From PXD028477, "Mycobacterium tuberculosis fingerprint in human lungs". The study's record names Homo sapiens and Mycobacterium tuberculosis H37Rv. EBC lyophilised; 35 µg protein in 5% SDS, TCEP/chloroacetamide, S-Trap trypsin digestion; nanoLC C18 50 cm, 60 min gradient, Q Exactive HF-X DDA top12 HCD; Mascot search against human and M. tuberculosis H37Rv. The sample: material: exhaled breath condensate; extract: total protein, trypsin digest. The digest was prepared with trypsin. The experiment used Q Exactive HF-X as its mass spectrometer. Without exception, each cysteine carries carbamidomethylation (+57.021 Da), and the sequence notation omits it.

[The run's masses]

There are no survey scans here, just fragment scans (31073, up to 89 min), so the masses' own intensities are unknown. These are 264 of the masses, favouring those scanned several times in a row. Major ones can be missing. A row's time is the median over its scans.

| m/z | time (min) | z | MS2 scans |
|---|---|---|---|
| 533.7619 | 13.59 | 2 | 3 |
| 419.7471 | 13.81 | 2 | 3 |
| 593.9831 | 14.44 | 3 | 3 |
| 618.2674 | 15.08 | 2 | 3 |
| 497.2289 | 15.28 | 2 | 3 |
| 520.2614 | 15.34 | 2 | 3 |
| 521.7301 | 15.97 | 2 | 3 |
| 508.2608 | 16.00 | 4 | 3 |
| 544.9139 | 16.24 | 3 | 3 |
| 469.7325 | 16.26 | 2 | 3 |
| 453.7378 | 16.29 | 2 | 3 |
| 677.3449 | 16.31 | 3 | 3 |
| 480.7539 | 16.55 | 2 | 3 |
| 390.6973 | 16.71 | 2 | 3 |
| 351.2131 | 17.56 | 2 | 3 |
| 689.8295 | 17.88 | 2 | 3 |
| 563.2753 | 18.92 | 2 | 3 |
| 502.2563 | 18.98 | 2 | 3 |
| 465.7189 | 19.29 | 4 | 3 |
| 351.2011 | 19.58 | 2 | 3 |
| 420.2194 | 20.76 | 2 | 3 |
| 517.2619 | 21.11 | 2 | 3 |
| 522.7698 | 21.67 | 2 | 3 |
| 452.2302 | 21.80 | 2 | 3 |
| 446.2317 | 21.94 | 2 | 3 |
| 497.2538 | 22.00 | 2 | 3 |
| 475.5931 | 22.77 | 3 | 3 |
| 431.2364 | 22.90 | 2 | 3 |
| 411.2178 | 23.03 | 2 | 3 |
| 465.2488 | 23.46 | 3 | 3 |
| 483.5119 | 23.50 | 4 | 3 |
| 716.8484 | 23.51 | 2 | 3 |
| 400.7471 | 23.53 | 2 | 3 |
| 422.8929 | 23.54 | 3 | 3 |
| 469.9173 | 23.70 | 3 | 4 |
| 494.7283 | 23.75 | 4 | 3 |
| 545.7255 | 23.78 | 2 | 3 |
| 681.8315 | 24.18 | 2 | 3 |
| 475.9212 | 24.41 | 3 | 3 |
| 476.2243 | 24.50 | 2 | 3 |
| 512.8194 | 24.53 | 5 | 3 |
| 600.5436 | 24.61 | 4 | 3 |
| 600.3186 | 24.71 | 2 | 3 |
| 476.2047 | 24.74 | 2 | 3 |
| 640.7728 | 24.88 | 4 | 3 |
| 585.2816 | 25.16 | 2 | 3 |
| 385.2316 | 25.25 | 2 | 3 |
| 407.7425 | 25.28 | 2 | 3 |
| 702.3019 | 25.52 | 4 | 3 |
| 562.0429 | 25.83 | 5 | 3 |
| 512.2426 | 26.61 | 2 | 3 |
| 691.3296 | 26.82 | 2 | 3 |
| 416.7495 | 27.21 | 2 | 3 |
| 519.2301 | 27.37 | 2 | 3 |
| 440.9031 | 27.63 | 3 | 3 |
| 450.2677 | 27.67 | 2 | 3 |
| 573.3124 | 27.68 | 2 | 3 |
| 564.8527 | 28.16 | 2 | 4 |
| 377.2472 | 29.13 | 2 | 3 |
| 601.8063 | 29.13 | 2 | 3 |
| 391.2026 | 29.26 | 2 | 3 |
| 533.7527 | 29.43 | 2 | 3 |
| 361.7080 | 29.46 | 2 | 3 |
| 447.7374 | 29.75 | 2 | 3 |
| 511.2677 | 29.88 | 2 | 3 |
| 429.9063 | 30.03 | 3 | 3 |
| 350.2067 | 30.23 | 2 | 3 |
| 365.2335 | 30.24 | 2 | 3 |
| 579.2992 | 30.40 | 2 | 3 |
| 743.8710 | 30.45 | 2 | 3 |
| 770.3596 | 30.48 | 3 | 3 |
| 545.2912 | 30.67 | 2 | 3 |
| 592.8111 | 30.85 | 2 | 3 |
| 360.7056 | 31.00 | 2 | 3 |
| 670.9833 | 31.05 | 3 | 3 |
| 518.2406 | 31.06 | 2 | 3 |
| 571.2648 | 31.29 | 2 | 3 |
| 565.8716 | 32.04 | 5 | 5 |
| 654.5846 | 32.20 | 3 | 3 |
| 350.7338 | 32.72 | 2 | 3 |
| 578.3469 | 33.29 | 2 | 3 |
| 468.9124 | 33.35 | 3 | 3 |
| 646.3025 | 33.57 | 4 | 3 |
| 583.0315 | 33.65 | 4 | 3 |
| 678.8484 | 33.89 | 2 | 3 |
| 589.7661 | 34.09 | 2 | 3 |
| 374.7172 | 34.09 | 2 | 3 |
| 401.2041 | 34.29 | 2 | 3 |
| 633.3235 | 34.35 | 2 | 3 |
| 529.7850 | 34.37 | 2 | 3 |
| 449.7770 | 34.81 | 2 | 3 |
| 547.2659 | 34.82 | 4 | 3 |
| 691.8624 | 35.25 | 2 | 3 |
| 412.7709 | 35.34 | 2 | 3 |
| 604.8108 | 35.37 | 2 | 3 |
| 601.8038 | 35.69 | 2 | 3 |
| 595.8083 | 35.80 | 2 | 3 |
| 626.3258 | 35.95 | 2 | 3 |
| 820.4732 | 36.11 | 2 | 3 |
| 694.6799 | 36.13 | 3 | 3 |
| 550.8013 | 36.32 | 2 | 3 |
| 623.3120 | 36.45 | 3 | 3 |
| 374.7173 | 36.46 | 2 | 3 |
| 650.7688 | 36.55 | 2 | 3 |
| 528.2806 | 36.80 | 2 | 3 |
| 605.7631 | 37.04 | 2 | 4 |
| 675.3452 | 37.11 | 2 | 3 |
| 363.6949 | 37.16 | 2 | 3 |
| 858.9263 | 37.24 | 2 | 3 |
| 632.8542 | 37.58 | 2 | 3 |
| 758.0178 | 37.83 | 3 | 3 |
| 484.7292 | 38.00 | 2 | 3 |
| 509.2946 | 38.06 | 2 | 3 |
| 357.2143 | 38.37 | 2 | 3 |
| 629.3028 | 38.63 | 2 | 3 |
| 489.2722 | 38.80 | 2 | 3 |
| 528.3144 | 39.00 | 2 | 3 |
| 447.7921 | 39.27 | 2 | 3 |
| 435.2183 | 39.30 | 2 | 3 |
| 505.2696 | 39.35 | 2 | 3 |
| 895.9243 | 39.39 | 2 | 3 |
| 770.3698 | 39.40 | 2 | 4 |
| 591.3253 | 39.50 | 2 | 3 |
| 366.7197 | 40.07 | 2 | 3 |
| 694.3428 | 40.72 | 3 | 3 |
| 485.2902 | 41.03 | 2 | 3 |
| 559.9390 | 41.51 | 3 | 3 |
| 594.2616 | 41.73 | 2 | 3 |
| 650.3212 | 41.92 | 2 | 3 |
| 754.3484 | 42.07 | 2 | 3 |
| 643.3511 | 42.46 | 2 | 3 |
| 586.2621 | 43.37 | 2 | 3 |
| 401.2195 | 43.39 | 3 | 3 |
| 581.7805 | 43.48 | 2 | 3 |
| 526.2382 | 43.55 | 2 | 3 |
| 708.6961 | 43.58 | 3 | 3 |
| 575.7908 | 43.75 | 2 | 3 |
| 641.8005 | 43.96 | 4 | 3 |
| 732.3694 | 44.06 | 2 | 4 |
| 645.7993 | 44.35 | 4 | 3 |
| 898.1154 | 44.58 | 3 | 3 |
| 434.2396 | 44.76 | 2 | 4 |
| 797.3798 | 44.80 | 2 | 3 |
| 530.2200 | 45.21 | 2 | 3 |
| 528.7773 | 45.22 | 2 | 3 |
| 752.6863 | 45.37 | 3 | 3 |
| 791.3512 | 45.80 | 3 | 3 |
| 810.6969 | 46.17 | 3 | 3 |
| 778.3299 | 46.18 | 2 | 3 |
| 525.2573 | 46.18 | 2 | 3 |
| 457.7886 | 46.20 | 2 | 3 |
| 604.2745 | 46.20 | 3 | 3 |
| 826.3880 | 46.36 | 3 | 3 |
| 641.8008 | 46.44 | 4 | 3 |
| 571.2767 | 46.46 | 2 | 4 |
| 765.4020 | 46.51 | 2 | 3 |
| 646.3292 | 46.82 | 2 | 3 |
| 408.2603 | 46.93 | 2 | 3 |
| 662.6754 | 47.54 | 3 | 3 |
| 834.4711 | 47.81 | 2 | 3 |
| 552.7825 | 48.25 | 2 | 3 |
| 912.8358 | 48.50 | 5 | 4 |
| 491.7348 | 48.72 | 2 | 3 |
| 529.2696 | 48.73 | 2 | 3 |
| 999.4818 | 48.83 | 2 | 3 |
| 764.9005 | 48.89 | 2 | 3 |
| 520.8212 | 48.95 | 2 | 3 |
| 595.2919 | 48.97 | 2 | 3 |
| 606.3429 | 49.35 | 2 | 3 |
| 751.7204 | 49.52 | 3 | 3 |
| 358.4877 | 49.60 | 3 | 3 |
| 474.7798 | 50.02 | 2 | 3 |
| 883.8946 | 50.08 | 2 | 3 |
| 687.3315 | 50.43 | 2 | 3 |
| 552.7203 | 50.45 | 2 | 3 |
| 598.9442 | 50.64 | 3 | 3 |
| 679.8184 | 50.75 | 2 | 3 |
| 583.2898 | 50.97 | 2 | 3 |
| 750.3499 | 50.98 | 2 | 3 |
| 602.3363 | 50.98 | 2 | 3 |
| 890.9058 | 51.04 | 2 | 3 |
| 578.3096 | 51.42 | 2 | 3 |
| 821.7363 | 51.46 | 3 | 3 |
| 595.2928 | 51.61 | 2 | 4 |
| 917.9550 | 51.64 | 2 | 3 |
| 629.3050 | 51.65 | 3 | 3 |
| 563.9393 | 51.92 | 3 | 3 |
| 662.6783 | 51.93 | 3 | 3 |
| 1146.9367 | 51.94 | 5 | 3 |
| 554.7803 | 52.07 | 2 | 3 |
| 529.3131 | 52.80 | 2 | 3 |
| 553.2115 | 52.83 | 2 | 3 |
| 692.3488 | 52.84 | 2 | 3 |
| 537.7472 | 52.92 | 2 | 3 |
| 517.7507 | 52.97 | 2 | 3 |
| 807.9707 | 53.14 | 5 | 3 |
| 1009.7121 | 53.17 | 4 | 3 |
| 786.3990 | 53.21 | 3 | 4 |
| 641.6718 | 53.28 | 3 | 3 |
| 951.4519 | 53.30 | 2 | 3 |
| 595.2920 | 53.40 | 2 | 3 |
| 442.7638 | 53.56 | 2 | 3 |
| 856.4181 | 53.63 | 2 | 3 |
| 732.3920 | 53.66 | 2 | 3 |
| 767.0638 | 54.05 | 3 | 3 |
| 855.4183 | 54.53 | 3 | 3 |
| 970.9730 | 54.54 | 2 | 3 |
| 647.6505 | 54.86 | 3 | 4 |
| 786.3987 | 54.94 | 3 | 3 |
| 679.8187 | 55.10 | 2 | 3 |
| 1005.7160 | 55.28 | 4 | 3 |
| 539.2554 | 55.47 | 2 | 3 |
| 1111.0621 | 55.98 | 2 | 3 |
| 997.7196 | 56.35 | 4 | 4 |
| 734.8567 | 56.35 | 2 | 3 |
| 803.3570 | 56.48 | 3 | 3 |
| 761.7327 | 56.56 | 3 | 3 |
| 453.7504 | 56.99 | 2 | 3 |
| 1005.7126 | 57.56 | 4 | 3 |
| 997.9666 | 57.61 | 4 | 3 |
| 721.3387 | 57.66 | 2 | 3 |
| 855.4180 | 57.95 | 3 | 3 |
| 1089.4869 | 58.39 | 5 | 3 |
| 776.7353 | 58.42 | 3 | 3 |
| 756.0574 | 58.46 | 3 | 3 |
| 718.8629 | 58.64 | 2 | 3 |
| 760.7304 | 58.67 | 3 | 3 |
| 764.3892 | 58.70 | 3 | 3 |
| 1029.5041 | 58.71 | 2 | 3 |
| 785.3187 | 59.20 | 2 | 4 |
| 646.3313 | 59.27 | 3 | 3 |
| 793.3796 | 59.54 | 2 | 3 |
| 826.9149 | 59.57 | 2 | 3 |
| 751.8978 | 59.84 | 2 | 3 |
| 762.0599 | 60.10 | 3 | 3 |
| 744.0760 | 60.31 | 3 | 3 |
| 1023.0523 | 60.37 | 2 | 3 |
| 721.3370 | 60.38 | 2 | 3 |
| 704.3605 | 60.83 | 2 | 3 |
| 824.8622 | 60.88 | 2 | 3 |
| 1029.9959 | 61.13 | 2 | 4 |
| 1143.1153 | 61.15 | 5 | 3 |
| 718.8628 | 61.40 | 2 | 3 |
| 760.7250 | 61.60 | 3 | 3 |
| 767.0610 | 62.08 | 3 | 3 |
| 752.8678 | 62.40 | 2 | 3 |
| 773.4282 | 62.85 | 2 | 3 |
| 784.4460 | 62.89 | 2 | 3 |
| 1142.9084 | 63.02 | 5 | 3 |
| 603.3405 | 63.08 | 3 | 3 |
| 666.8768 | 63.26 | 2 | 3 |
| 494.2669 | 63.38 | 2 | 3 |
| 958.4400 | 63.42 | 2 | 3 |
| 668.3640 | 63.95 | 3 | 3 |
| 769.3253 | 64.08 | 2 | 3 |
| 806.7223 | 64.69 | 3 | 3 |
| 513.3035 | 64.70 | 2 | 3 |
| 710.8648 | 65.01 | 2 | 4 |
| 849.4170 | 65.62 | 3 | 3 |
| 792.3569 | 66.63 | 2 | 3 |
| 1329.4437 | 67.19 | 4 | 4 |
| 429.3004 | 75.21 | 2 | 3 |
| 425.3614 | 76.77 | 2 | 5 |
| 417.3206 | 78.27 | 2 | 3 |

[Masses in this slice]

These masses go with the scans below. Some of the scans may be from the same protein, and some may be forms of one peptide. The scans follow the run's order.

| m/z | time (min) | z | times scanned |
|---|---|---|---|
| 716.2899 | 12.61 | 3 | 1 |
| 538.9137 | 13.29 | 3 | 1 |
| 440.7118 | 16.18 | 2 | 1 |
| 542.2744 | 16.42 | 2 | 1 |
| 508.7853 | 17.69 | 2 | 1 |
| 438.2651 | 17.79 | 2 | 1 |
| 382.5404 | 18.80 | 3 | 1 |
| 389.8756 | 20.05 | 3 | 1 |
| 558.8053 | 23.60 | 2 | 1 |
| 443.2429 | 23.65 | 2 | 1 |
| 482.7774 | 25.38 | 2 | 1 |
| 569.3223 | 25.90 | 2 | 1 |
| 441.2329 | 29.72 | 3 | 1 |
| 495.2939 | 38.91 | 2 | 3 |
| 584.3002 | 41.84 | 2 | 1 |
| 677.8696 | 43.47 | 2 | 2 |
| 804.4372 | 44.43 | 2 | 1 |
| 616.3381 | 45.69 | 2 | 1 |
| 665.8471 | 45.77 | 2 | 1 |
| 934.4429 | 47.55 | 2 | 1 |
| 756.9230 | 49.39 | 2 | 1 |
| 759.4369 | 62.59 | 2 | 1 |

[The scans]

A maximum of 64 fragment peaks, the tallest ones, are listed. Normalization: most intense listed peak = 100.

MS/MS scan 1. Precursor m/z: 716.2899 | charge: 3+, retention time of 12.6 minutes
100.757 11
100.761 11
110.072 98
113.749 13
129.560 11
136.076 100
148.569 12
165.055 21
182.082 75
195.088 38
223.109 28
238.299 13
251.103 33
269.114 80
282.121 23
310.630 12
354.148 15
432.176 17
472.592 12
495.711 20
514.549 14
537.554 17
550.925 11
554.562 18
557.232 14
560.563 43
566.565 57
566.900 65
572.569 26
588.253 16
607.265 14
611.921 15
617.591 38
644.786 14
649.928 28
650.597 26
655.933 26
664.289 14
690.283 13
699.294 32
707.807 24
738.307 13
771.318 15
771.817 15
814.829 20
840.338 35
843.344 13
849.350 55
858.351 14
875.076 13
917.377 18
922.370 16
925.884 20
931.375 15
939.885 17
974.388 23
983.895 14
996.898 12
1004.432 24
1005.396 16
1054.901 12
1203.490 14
Assigned peaks:
182.08 → y1+
269.11 → y2+
432.18 → y3+
1005.40 → y21++
195.09 → b2+
282.12 → b3+
310.63 → b7++
354.15 → b8++
1203.49 → b13+
699.29 → b15++
771.32 → b17++
814.83 → b18++
858.35 → b19++
939.89 → b20++
251.10 → y2-H2O+
996.90 → y21-NH3++
690.28 → b15-H2O++
849.35 → b19-H2O++
931.38 → b20-NH3++
974.39 → b21-H2O++
110.07 → Imm-H
136.08 → Imm-Y
771.82 → b17++ iso1
Best match: HGSGSGHSSSHGQHGSGSSYSY (99%)

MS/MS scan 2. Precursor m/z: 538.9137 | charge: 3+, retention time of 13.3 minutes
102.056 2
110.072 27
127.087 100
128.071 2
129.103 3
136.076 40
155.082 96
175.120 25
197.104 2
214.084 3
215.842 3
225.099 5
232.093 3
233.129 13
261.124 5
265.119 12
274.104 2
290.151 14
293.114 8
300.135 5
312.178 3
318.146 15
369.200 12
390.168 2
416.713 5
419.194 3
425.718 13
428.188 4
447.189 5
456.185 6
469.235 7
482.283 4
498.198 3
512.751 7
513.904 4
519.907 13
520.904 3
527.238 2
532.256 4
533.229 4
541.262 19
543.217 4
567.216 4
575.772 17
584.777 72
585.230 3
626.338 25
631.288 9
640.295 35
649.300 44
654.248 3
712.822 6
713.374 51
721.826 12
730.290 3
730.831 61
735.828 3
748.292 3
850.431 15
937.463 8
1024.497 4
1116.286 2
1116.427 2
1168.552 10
Assigned peaks:
175.12 → y1+
312.18 → y2+
369.20 → y3+
482.28 → y4+
626.34 → y6+
713.37 → y7+
850.43 → y8+
425.72 → y8++
937.46 → y9+
469.24 → y9++
1024.50 → y10+
512.75 → y10++
541.26 → y11++
1168.55 → y12+
584.78 → y12++
649.30 → y13++
730.83 → y14++
519.91 → y15+++
155.08 → b2+
318.15 → b3+
447.19 → b4+
416.71 → y8-H2O++
532.26 → y11-H2O++
575.77 → y12-H2O++
640.30 → y13-H2O++
721.83 → y14-H2O++
300.14 → b3-H2O+
127.09 → a2+
290.15 → a3+
419.19 → a4+
197.10 → internal SH-CO
214.08 → internal SGS-H2O
225.10 → internal SH
232.09 → internal SGS
233.13 → internal PY-CO
261.12 → internal PY
265.12 → internal YE-CO
274.10 → internal ESG
293.11 → internal YE
390.17 → internal PYE
102.06 → Imm-E
110.07 → Imm-H
136.08 → Imm-Y
Best match: GPYESGSSHSSGLGHR (99%)

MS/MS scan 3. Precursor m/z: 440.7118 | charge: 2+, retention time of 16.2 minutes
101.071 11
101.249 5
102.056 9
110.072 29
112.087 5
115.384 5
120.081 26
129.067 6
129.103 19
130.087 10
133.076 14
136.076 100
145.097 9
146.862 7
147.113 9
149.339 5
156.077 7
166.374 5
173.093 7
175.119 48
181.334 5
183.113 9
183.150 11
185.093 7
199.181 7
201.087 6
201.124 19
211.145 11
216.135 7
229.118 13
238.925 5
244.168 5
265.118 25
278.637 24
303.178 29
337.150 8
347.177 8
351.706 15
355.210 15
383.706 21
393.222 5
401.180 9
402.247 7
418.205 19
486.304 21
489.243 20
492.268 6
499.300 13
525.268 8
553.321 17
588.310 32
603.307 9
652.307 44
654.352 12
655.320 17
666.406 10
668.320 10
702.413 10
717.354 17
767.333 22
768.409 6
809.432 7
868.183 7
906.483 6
Assigned peaks:
175.12 → y1+
418.21 → y3+
489.24 → y4+
652.31 → y5+
767.33 → y6+
229.12 → b2+
401.18 → y3-NH3+
201.12 → a2+
101.07 → Imm-Q
112.09 → Imm-R-NH3
136.08 → Imm-Y
Best match: LDYAQDR (98%)

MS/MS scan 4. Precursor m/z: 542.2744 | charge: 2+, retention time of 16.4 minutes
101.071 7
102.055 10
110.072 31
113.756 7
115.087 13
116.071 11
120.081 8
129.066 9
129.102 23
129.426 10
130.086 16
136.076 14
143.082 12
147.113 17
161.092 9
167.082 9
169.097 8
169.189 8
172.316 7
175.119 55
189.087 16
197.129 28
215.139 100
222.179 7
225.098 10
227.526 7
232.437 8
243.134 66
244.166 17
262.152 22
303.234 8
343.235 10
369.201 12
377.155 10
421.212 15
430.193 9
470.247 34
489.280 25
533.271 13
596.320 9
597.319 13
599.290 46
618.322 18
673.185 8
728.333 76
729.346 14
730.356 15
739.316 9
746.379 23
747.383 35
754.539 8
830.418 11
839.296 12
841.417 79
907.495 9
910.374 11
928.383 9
Assigned peaks:
175.12 → y1+
369.20 → y3+
470.25 → y4+
599.29 → y5+
728.33 → y6+
841.42 → y7+
421.21 → y7++
243.13 → b2+
102.06 → a1+
215.14 → a2+
533.27 → precursor-H2O++
110.07 → Imm-H
Best match: EILEETGHR (99%)

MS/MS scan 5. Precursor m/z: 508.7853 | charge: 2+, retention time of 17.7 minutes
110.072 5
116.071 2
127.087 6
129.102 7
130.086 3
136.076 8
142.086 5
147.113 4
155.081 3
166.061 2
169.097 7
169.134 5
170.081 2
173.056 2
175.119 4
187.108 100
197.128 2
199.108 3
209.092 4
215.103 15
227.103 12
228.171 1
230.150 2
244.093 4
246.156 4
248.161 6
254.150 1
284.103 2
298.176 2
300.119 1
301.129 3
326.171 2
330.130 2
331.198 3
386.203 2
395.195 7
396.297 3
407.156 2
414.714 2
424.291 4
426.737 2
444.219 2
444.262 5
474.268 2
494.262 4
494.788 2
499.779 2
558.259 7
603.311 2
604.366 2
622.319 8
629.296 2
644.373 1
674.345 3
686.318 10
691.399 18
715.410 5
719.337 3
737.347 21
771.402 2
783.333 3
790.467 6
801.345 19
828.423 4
Assigned peaks:
147.11 → y1+
248.16 → y2+
604.37 → y5+
691.40 → y6+
790.47 → y7+
444.26 → y8++
227.10 → b2+
326.17 → b3+
129.10 → y1-H2O+
130.09 → y1-NH3+
230.15 → y2-H2O+
209.09 → b2-H2O+
395.20 → b4-H2O+
199.11 → a2+
298.18 → a3+
499.78 → precursor-H2O++
Best match: [+27.9949]-TPVSEKVTK (85%)

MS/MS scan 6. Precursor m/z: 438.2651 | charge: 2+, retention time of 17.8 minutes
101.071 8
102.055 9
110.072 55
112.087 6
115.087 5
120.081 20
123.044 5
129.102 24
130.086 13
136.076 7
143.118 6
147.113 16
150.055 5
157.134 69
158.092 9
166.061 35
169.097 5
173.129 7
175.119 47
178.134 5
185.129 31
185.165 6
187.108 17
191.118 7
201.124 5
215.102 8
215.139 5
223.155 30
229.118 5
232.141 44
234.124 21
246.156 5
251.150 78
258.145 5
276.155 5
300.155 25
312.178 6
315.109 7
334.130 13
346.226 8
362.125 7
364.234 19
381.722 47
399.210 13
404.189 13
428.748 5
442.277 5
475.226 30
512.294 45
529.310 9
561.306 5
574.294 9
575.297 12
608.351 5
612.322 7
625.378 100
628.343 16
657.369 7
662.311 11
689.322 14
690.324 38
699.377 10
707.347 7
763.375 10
Assigned peaks:
175.12 → y1+
312.18 → y2+
399.21 → y3+
512.29 → y4+
625.38 → y5+
381.72 → y6++
251.15 → b2+
364.23 → b3+
158.09 → y1-NH3+
608.35 → y5-NH3+
346.23 → b3-H2O+
223.16 → a2+
173.13 → internal LS-CO
201.12 → internal LS
110.07 → Imm-H
112.09 → Imm-R-NH3
Best match: LHLLSHR (99%)

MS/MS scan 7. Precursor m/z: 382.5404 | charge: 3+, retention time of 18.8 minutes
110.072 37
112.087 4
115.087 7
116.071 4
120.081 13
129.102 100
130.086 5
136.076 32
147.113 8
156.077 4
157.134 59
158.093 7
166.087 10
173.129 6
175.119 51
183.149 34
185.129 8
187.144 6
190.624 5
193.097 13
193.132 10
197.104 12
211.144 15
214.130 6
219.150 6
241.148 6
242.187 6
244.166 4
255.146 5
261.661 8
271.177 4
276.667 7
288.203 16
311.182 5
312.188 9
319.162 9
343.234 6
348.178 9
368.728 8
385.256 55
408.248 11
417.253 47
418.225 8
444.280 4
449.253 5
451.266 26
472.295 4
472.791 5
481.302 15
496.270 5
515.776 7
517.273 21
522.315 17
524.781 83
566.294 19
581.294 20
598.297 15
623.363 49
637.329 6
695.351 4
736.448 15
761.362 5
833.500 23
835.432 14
Assigned peaks:
175.12 → y1+
288.20 → y2+
451.27 → y3+
566.29 → y4+
637.33 → y5+
835.43 → y7+
496.27 → y8++
524.78 → y9++
311.18 → b3+
255.15 → b5++
695.35 → b7+
348.18 → b7++
158.09 → y1-NH3+
271.18 → y2-NH3+
515.78 → y9-H2O++
112.09 → Imm-R-NH3
136.08 → Imm-Y
Best match: PGRPTADYLR (90%) or QKKM[+15.9949]YYLR (5%)
Likely also present: ALKPITHPLR (3+), giving b2+ 185.13, y3+ 385.26, y4+ 522.32, y5+ 623.36, y6+ 736.45, y7+ 833.50

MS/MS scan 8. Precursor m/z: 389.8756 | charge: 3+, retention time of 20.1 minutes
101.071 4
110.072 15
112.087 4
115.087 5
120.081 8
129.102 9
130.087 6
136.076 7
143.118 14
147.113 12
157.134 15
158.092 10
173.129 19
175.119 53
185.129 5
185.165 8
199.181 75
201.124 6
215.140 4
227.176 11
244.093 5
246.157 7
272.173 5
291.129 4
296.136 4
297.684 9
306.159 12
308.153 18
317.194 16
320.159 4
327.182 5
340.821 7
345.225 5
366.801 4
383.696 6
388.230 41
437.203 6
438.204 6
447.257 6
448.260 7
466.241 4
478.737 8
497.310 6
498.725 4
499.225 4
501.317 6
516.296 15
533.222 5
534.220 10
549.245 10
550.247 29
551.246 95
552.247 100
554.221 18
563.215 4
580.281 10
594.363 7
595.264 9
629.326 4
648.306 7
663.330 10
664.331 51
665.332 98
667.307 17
Assigned peaks:
175.12 → y1+
246.16 → y2+
317.19 → y3+
388.23 → y4+
501.32 → y5+
296.14 → b3+
554.22 → b5+
667.31 → b6+
158.09 → y1-NH3+
110.07 → Imm-H
112.09 → Imm-R-NH3
Best match: ASHEELLAAAR (99%)

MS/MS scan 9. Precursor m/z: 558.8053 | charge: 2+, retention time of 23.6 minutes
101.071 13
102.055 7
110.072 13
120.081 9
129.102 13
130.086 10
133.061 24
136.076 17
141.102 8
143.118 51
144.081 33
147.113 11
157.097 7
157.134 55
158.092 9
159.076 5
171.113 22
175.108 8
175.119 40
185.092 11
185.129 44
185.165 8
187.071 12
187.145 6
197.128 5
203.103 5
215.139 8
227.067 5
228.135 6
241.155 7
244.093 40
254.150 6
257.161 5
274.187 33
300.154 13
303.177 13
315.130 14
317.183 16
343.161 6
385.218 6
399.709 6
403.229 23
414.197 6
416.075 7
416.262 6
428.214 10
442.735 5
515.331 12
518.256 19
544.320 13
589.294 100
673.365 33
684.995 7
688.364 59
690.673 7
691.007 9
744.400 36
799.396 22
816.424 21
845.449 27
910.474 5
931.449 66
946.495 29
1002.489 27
Assigned peaks:
175.12 → y1+
303.18 → y3+
416.26 → y4+
544.32 → y5+
673.37 → y6+
744.40 → y7+
845.45 → y8+
946.50 → y9+
171.11 → b2+
158.09 → y1-NH3+
254.15 → b3-H2O+
143.12 → a2+
428.21 → internal EQLG
101.07 → Imm-Q
102.06 → Imm-E
Best match: GITTAEQLGAR (99%)

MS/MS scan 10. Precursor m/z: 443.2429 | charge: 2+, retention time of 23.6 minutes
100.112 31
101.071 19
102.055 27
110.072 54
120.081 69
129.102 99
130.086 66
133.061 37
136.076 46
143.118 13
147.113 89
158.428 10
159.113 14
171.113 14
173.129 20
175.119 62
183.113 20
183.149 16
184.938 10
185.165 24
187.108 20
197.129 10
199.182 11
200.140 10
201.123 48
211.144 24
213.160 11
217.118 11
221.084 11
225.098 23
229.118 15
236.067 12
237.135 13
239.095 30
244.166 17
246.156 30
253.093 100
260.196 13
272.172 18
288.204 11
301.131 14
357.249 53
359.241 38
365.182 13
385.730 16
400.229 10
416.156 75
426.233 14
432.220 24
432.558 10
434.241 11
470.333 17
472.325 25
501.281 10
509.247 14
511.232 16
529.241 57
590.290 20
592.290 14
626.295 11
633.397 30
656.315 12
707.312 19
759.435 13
Assigned peaks:
147.11 → y1+
260.20 → y2+
357.25 → y3+
470.33 → y4+
633.40 → y5+
385.73 → y6++
253.09 → b2+
416.16 → b3+
529.24 → b4+
626.30 → b5+
129.10 → y1-H2O+
130.09 → y1-NH3+
511.23 → b4-H2O+
225.10 → a2+
434.24 → precursor-H2O++
110.07 → Imm-H
136.08 → Imm-Y
Best match: DHYLPLK (90%)

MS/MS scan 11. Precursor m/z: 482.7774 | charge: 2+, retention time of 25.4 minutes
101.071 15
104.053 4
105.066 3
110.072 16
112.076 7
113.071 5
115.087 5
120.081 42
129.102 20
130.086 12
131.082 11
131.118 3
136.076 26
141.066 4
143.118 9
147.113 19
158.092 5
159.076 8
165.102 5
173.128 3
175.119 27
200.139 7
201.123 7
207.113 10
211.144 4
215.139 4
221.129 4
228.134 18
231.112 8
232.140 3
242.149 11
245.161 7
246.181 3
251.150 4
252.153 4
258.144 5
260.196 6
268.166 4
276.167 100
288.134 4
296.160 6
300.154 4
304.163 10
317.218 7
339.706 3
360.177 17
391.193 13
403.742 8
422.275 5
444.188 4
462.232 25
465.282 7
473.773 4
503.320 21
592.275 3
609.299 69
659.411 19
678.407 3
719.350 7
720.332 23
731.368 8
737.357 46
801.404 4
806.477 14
Assigned peaks:
147.11 → y1+
246.18 → y2+
503.32 → y4+
228.13 → b2+
391.19 → b3+
462.23 → b4+
129.10 → y1-H2O+
130.09 → y1-NH3+
801.40 → b7-NH3+
200.14 → a2+
473.77 → precursor-H2O++
136.08 → Imm-Y
Best match: NIYAEKVK (50%)

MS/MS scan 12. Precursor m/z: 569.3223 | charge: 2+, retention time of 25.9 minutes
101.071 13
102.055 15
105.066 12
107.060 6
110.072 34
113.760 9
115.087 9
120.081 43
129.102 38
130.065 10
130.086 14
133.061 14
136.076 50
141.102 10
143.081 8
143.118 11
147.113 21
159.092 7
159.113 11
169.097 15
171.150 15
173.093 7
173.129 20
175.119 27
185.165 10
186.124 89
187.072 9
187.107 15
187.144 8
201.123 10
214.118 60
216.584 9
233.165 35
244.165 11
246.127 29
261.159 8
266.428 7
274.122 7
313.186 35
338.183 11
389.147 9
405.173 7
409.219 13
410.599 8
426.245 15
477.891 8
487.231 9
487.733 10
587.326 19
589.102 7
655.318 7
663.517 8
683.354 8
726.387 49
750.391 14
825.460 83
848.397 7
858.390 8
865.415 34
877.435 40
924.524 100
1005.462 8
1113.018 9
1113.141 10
Assigned peaks:
175.12 → y1+
426.25 → y4+
726.39 → y7+
825.46 → y8+
924.52 → y9+
214.12 → b2+
313.19 → b3+
409.22 → y4-NH3+
186.12 → a2+
Best match: NVVVSNVPGPR (98%)

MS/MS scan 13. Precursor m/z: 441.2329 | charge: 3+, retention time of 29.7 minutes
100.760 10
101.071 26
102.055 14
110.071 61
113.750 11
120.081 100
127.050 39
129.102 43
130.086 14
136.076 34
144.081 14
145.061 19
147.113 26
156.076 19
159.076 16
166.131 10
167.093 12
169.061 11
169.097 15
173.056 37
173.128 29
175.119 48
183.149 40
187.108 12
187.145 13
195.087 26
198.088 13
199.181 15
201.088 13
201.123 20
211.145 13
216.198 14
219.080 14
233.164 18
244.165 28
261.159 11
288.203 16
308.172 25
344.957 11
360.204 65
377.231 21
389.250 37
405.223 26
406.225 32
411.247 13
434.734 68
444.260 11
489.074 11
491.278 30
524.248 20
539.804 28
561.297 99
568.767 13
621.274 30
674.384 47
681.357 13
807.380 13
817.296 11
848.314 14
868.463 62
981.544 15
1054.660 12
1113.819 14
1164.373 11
Assigned peaks:
175.12 → y1+
288.20 → y2+
389.25 → y3+
561.30 → y5+
674.38 → y6+
406.23 → y7++
868.46 → y8+
434.73 → y8++
981.54 → y9+
491.28 → y9++
539.80 → y10++
360.20 → y10+++
173.06 → b2+
145.06 → a2+
308.17 → internal IGH
405.22 → internal PIGH
110.07 → Imm-H
Best match: GDAPIGHIGDTLR (99%)

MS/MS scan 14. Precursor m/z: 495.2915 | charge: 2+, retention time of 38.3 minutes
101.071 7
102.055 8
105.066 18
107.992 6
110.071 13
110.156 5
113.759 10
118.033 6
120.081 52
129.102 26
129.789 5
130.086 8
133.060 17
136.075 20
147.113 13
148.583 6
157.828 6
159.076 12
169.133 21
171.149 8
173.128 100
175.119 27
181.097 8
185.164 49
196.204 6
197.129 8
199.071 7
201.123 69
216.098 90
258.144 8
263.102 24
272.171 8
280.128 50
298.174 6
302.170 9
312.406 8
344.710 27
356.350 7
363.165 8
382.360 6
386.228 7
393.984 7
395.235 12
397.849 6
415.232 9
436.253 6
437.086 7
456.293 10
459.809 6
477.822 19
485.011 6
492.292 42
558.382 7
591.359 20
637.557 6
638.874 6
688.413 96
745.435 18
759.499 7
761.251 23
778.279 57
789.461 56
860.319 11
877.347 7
Assigned peaks:
175.12 → y1+
492.29 → y4+
591.36 → y5+
688.41 → y6+
344.71 → y6++
789.46 → y7+
395.24 → y7++
201.12 → b2+
302.17 → b3+
386.23 → y7-H2O++
436.25 → y8-NH3++
173.13 → a2+
169.13 → internal PV-CO
197.13 → internal PV
298.17 → internal VTP
415.23 → internal PVFA
120.08 → Imm-F
Best match: TVTPVFAVR (98%)

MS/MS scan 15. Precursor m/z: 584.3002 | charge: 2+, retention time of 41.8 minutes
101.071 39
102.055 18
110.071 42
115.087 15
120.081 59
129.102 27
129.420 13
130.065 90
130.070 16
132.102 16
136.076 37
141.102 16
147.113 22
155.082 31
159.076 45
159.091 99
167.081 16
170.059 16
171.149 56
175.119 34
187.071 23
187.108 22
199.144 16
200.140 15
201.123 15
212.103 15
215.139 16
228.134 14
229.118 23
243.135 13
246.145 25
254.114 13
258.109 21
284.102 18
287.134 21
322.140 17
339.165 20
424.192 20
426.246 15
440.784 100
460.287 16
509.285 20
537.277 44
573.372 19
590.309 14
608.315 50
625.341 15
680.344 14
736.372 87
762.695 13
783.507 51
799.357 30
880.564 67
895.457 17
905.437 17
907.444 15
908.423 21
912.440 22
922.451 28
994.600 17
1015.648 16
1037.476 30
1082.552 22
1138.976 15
Assigned peaks:
132.10 → y1+
246.15 → y2+
159.08 → b2+
287.13 → b3+
424.19 → b4+
537.28 → b5+
608.32 → b6+
736.37 → b7+
922.45 → b8+
228.13 → y2-H2O+
229.12 → y2-NH3+
590.31 → b6-H2O+
509.29 → a5+
101.07 → Imm-Q
110.07 → Imm-H
159.09 → Imm-W
Best match: TGQHLAQWNL (99%)

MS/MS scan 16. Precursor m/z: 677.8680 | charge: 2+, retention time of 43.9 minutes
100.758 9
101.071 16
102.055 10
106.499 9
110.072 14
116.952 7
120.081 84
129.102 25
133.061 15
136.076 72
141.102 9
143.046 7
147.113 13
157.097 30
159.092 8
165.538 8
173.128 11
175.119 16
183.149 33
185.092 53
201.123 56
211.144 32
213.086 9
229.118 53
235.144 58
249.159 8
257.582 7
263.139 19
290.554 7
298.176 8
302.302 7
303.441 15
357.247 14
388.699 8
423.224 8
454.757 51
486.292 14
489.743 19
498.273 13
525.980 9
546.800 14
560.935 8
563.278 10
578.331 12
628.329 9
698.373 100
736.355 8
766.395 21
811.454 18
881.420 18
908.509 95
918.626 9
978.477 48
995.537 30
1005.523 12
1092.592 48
Assigned peaks:
147.11 → y1+
357.25 → y3+
486.29 → y4+
698.37 → y6+
811.45 → y7+
908.51 → y8+
454.76 → y8++
995.54 → y9+
498.27 → y9++
1092.59 → y10+
546.80 → y10++
628.33 → y11++
263.14 → b2+
129.10 → y1-H2O+
235.14 → a2+
157.10 → internal PS-CO
183.15 → internal PL-CO
185.09 → internal PS
211.14 → internal PL
213.09 → internal PD
298.18 → internal SPL
423.22 → internal PLPD
102.06 → Imm-E
136.08 → Imm-Y
Best match: VYPSPLPDEPLK (99%)

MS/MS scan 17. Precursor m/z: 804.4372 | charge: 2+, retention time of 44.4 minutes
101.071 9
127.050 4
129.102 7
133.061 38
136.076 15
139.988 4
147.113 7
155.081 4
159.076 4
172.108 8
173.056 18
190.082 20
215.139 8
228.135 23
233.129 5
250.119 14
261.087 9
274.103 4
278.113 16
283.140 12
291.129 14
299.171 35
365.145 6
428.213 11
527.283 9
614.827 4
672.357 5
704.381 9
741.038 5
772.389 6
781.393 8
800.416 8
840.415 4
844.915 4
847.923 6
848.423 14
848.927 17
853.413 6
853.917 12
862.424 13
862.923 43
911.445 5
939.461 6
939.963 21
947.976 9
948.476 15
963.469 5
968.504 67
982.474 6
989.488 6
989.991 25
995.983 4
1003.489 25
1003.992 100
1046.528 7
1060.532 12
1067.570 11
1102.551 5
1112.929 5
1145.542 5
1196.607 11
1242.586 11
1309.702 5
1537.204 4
Assigned peaks:
147.11 → y1+
672.36 → y6+
800.42 → y8+
968.50 → y10+
1067.57 → y11+
1196.61 → y12+
1309.70 → y13+
228.14 → b2+
299.17 → b3+
129.10 → y1-H2O+
283.14 → internal GAGP
428.21 → internal NAIE
Best match: INAIEVPAGAGPELEK (99%)

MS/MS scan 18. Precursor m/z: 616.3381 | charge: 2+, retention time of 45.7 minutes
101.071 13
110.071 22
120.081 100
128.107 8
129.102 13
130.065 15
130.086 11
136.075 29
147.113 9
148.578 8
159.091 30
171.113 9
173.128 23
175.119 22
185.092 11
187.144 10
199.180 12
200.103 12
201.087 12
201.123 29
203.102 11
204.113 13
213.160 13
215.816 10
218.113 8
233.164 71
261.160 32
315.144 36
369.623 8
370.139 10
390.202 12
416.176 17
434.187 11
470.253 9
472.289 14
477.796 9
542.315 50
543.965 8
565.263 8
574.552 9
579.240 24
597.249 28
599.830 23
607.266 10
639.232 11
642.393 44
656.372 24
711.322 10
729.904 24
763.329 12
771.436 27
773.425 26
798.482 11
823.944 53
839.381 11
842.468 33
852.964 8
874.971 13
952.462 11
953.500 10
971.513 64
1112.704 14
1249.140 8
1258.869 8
Assigned peaks:
175.12 → y1+
472.29 → y4+
642.39 → y6+
771.44 → y7+
842.47 → y8+
971.51 → y9+
261.16 → b2+
390.20 → b3+
953.50 → y9-H2O+
233.16 → a2+
120.08 → Imm-F
Best match: FLEAEGLVTPR (99%)

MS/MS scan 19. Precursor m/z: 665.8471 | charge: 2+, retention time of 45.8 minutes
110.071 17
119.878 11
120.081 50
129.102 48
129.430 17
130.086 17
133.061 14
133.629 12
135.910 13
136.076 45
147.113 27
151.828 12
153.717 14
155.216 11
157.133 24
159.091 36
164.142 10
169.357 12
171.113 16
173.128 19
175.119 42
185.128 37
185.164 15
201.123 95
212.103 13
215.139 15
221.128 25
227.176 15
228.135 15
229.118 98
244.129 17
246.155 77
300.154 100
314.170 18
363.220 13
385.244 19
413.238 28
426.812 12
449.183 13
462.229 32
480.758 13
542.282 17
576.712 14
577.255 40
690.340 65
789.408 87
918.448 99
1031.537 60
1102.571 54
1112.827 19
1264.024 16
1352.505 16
Assigned peaks:
175.12 → y1+
246.16 → y2+
462.23 → y4+
577.26 → y5+
690.34 → y6+
789.41 → y7+
918.45 → y8+
1031.54 → y9+
1102.57 → y10+
229.12 → b2+
300.15 → b3+
413.24 → b4+
542.28 → b5+
201.12 → a2+
385.24 → a4+
157.13 → internal AL-CO
185.13 → internal AL
314.17 → internal EAL
Best match: VEALEVLDTDAR (99%)

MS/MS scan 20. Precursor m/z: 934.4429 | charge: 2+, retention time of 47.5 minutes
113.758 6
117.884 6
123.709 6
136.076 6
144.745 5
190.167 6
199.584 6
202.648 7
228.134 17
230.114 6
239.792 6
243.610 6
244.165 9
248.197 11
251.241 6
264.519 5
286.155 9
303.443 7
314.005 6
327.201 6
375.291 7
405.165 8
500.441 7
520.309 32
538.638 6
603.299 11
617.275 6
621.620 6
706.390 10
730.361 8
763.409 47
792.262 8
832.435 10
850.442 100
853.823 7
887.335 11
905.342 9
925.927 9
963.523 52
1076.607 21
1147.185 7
Assigned peaks: none made
Best match: not identified

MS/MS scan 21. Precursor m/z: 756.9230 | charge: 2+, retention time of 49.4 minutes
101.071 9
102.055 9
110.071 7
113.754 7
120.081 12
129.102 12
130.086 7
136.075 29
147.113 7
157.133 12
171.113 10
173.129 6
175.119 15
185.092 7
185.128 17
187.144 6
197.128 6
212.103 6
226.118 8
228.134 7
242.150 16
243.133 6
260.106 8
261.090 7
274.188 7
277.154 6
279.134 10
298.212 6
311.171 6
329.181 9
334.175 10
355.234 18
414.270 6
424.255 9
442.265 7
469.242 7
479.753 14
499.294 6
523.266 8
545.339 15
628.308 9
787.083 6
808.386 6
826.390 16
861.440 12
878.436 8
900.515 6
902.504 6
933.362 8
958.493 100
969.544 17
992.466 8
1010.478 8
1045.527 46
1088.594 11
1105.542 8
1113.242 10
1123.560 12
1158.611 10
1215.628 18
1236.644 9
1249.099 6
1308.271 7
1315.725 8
Assigned peaks:
175.12 → y1+
274.19 → y2+
545.34 → y5+
861.44 → y9+
958.49 → y10+
479.75 → y10++
1045.53 → y11+
523.27 → y11++
1158.61 → y12+
1215.63 → y13+
185.13 → b2+
298.21 → b3+
355.23 → b4+
157.13 → a2+
171.11 → internal IG
185.09 → internal SP
212.10 → internal PGG
Best match: ALIGLSPGGSDASIVR (99%)

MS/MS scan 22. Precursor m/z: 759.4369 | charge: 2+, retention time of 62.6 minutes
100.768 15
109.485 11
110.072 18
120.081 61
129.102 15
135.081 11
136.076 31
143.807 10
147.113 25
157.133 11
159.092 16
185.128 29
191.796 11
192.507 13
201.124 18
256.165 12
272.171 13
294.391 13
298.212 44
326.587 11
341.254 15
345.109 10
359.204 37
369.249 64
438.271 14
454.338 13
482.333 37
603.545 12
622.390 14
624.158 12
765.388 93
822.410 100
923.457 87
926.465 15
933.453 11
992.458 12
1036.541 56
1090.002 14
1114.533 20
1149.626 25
Assigned peaks:
272.17 → y2+
359.20 → y3+
765.39 → y7+
822.41 → y8+
923.46 → y9+
1036.54 → y10+
1149.63 → y11+
185.13 → b2+
298.21 → b3+
369.25 → b4+
482.33 → b5+
157.13 → a2+
341.25 → a4+
454.34 → a5+
Best match: ALLALLTGPPPDSPR (99%)

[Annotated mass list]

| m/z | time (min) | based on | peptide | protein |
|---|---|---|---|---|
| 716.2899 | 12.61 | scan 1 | HGSGSGHSSSHGQHGSGSSYSY | HRNR |
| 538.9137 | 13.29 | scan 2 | GPYESGSSHSSGLGHR | HRNR |
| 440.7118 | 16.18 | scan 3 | LDYAQDR | mutT1 |
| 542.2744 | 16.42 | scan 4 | EILEETGHR | mutT1 |
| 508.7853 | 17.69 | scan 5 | [+27.9949]-TPVSEKVTK | - |
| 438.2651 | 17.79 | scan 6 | LHLLSHR | dapD |
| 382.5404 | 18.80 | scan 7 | PGRPTADYLR | - |
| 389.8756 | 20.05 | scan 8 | ASHEELLAAAR | Rv3087 |
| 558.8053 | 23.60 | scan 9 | GITTAEQLGAR | Probable peptidase (O07178) |
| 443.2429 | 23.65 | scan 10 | DHYLPLK | Rv1828 |
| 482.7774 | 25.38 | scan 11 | NIYAEKVK (uncertain) | DNAH8, if the peptide is right |
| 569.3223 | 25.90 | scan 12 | NVVVSNVPGPR | Rv3087 |
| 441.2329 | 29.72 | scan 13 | GDAPIGHIGDTLR | Possible exported alanine and valine rich protein (P71965) |
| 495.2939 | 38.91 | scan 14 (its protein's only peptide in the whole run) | TVTPVFAVR | Probable conserved integral membrane protein (O33255) (rests on one peptide) |
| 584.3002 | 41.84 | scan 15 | TGQHLAQWNL | Possible exported alanine and valine rich protein (P71965) |
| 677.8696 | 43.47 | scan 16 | VYPSPLPDEPLK | eccB1 |
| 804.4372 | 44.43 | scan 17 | INAIEVPAGAGPELEK | mhuD |
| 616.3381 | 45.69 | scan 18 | FLEAEGLVTPR | Rv1828 |
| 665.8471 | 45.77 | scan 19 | VEALEVLDTDAR | Probable peptidase (O07178) |
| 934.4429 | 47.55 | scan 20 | not assigned | - |
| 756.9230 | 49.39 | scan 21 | ALIGLSPGGSDASIVR | Probable peptidase (O07178) |
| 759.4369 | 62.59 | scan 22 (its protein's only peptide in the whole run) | ALLALLTGPPPDSPR | lipG (rests on one peptide) |

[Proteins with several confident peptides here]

- Scans 1 and 2: 2 peptides of Hornerin (HRNR, Q86YZ3, Homo sapiens). These scans cover residues 312-333 and 1508-1523 of its 2850 residues.
- Scans 3 and 4: 2 peptides of 8-oxo-(d)GTP phosphatase (mutT1, P9WIY3, Mycobacterium tuberculosis). These scans cover residues 69-77 and 134-140 of its 317 residues.
- Scans 8 and 12: 2 peptides of Putative diacyglycerol O-acyltransferase Rv3087 (Rv3087, P9WKB1, Mycobacterium tuberculosis). These scans cover residues 383-393 and 452-462 of its 472 residues.
- Scans 9, 19 and 21: 3 peptides of Probable peptidase (Rv0457c, O07178, Mycobacterium tuberculosis). These scans cover residues 49-60, 132-147 and 519-529 of its 673 residues.
- Scans 10 and 18: 2 peptides of Uncharacterized HTH-type transcriptional regulator Rv1828 (Rv1828, P9WME7, Mycobacterium tuberculosis). These scans cover residues 35-45 and 71-77 of its 247 residues.
- Scans 13 and 15: 2 peptides of Possible exported alanine and valine rich protein (Rv2668, P71965, Mycobacterium tuberculosis). These scans cover residues 30-42 and 164-173 of its 173 residues.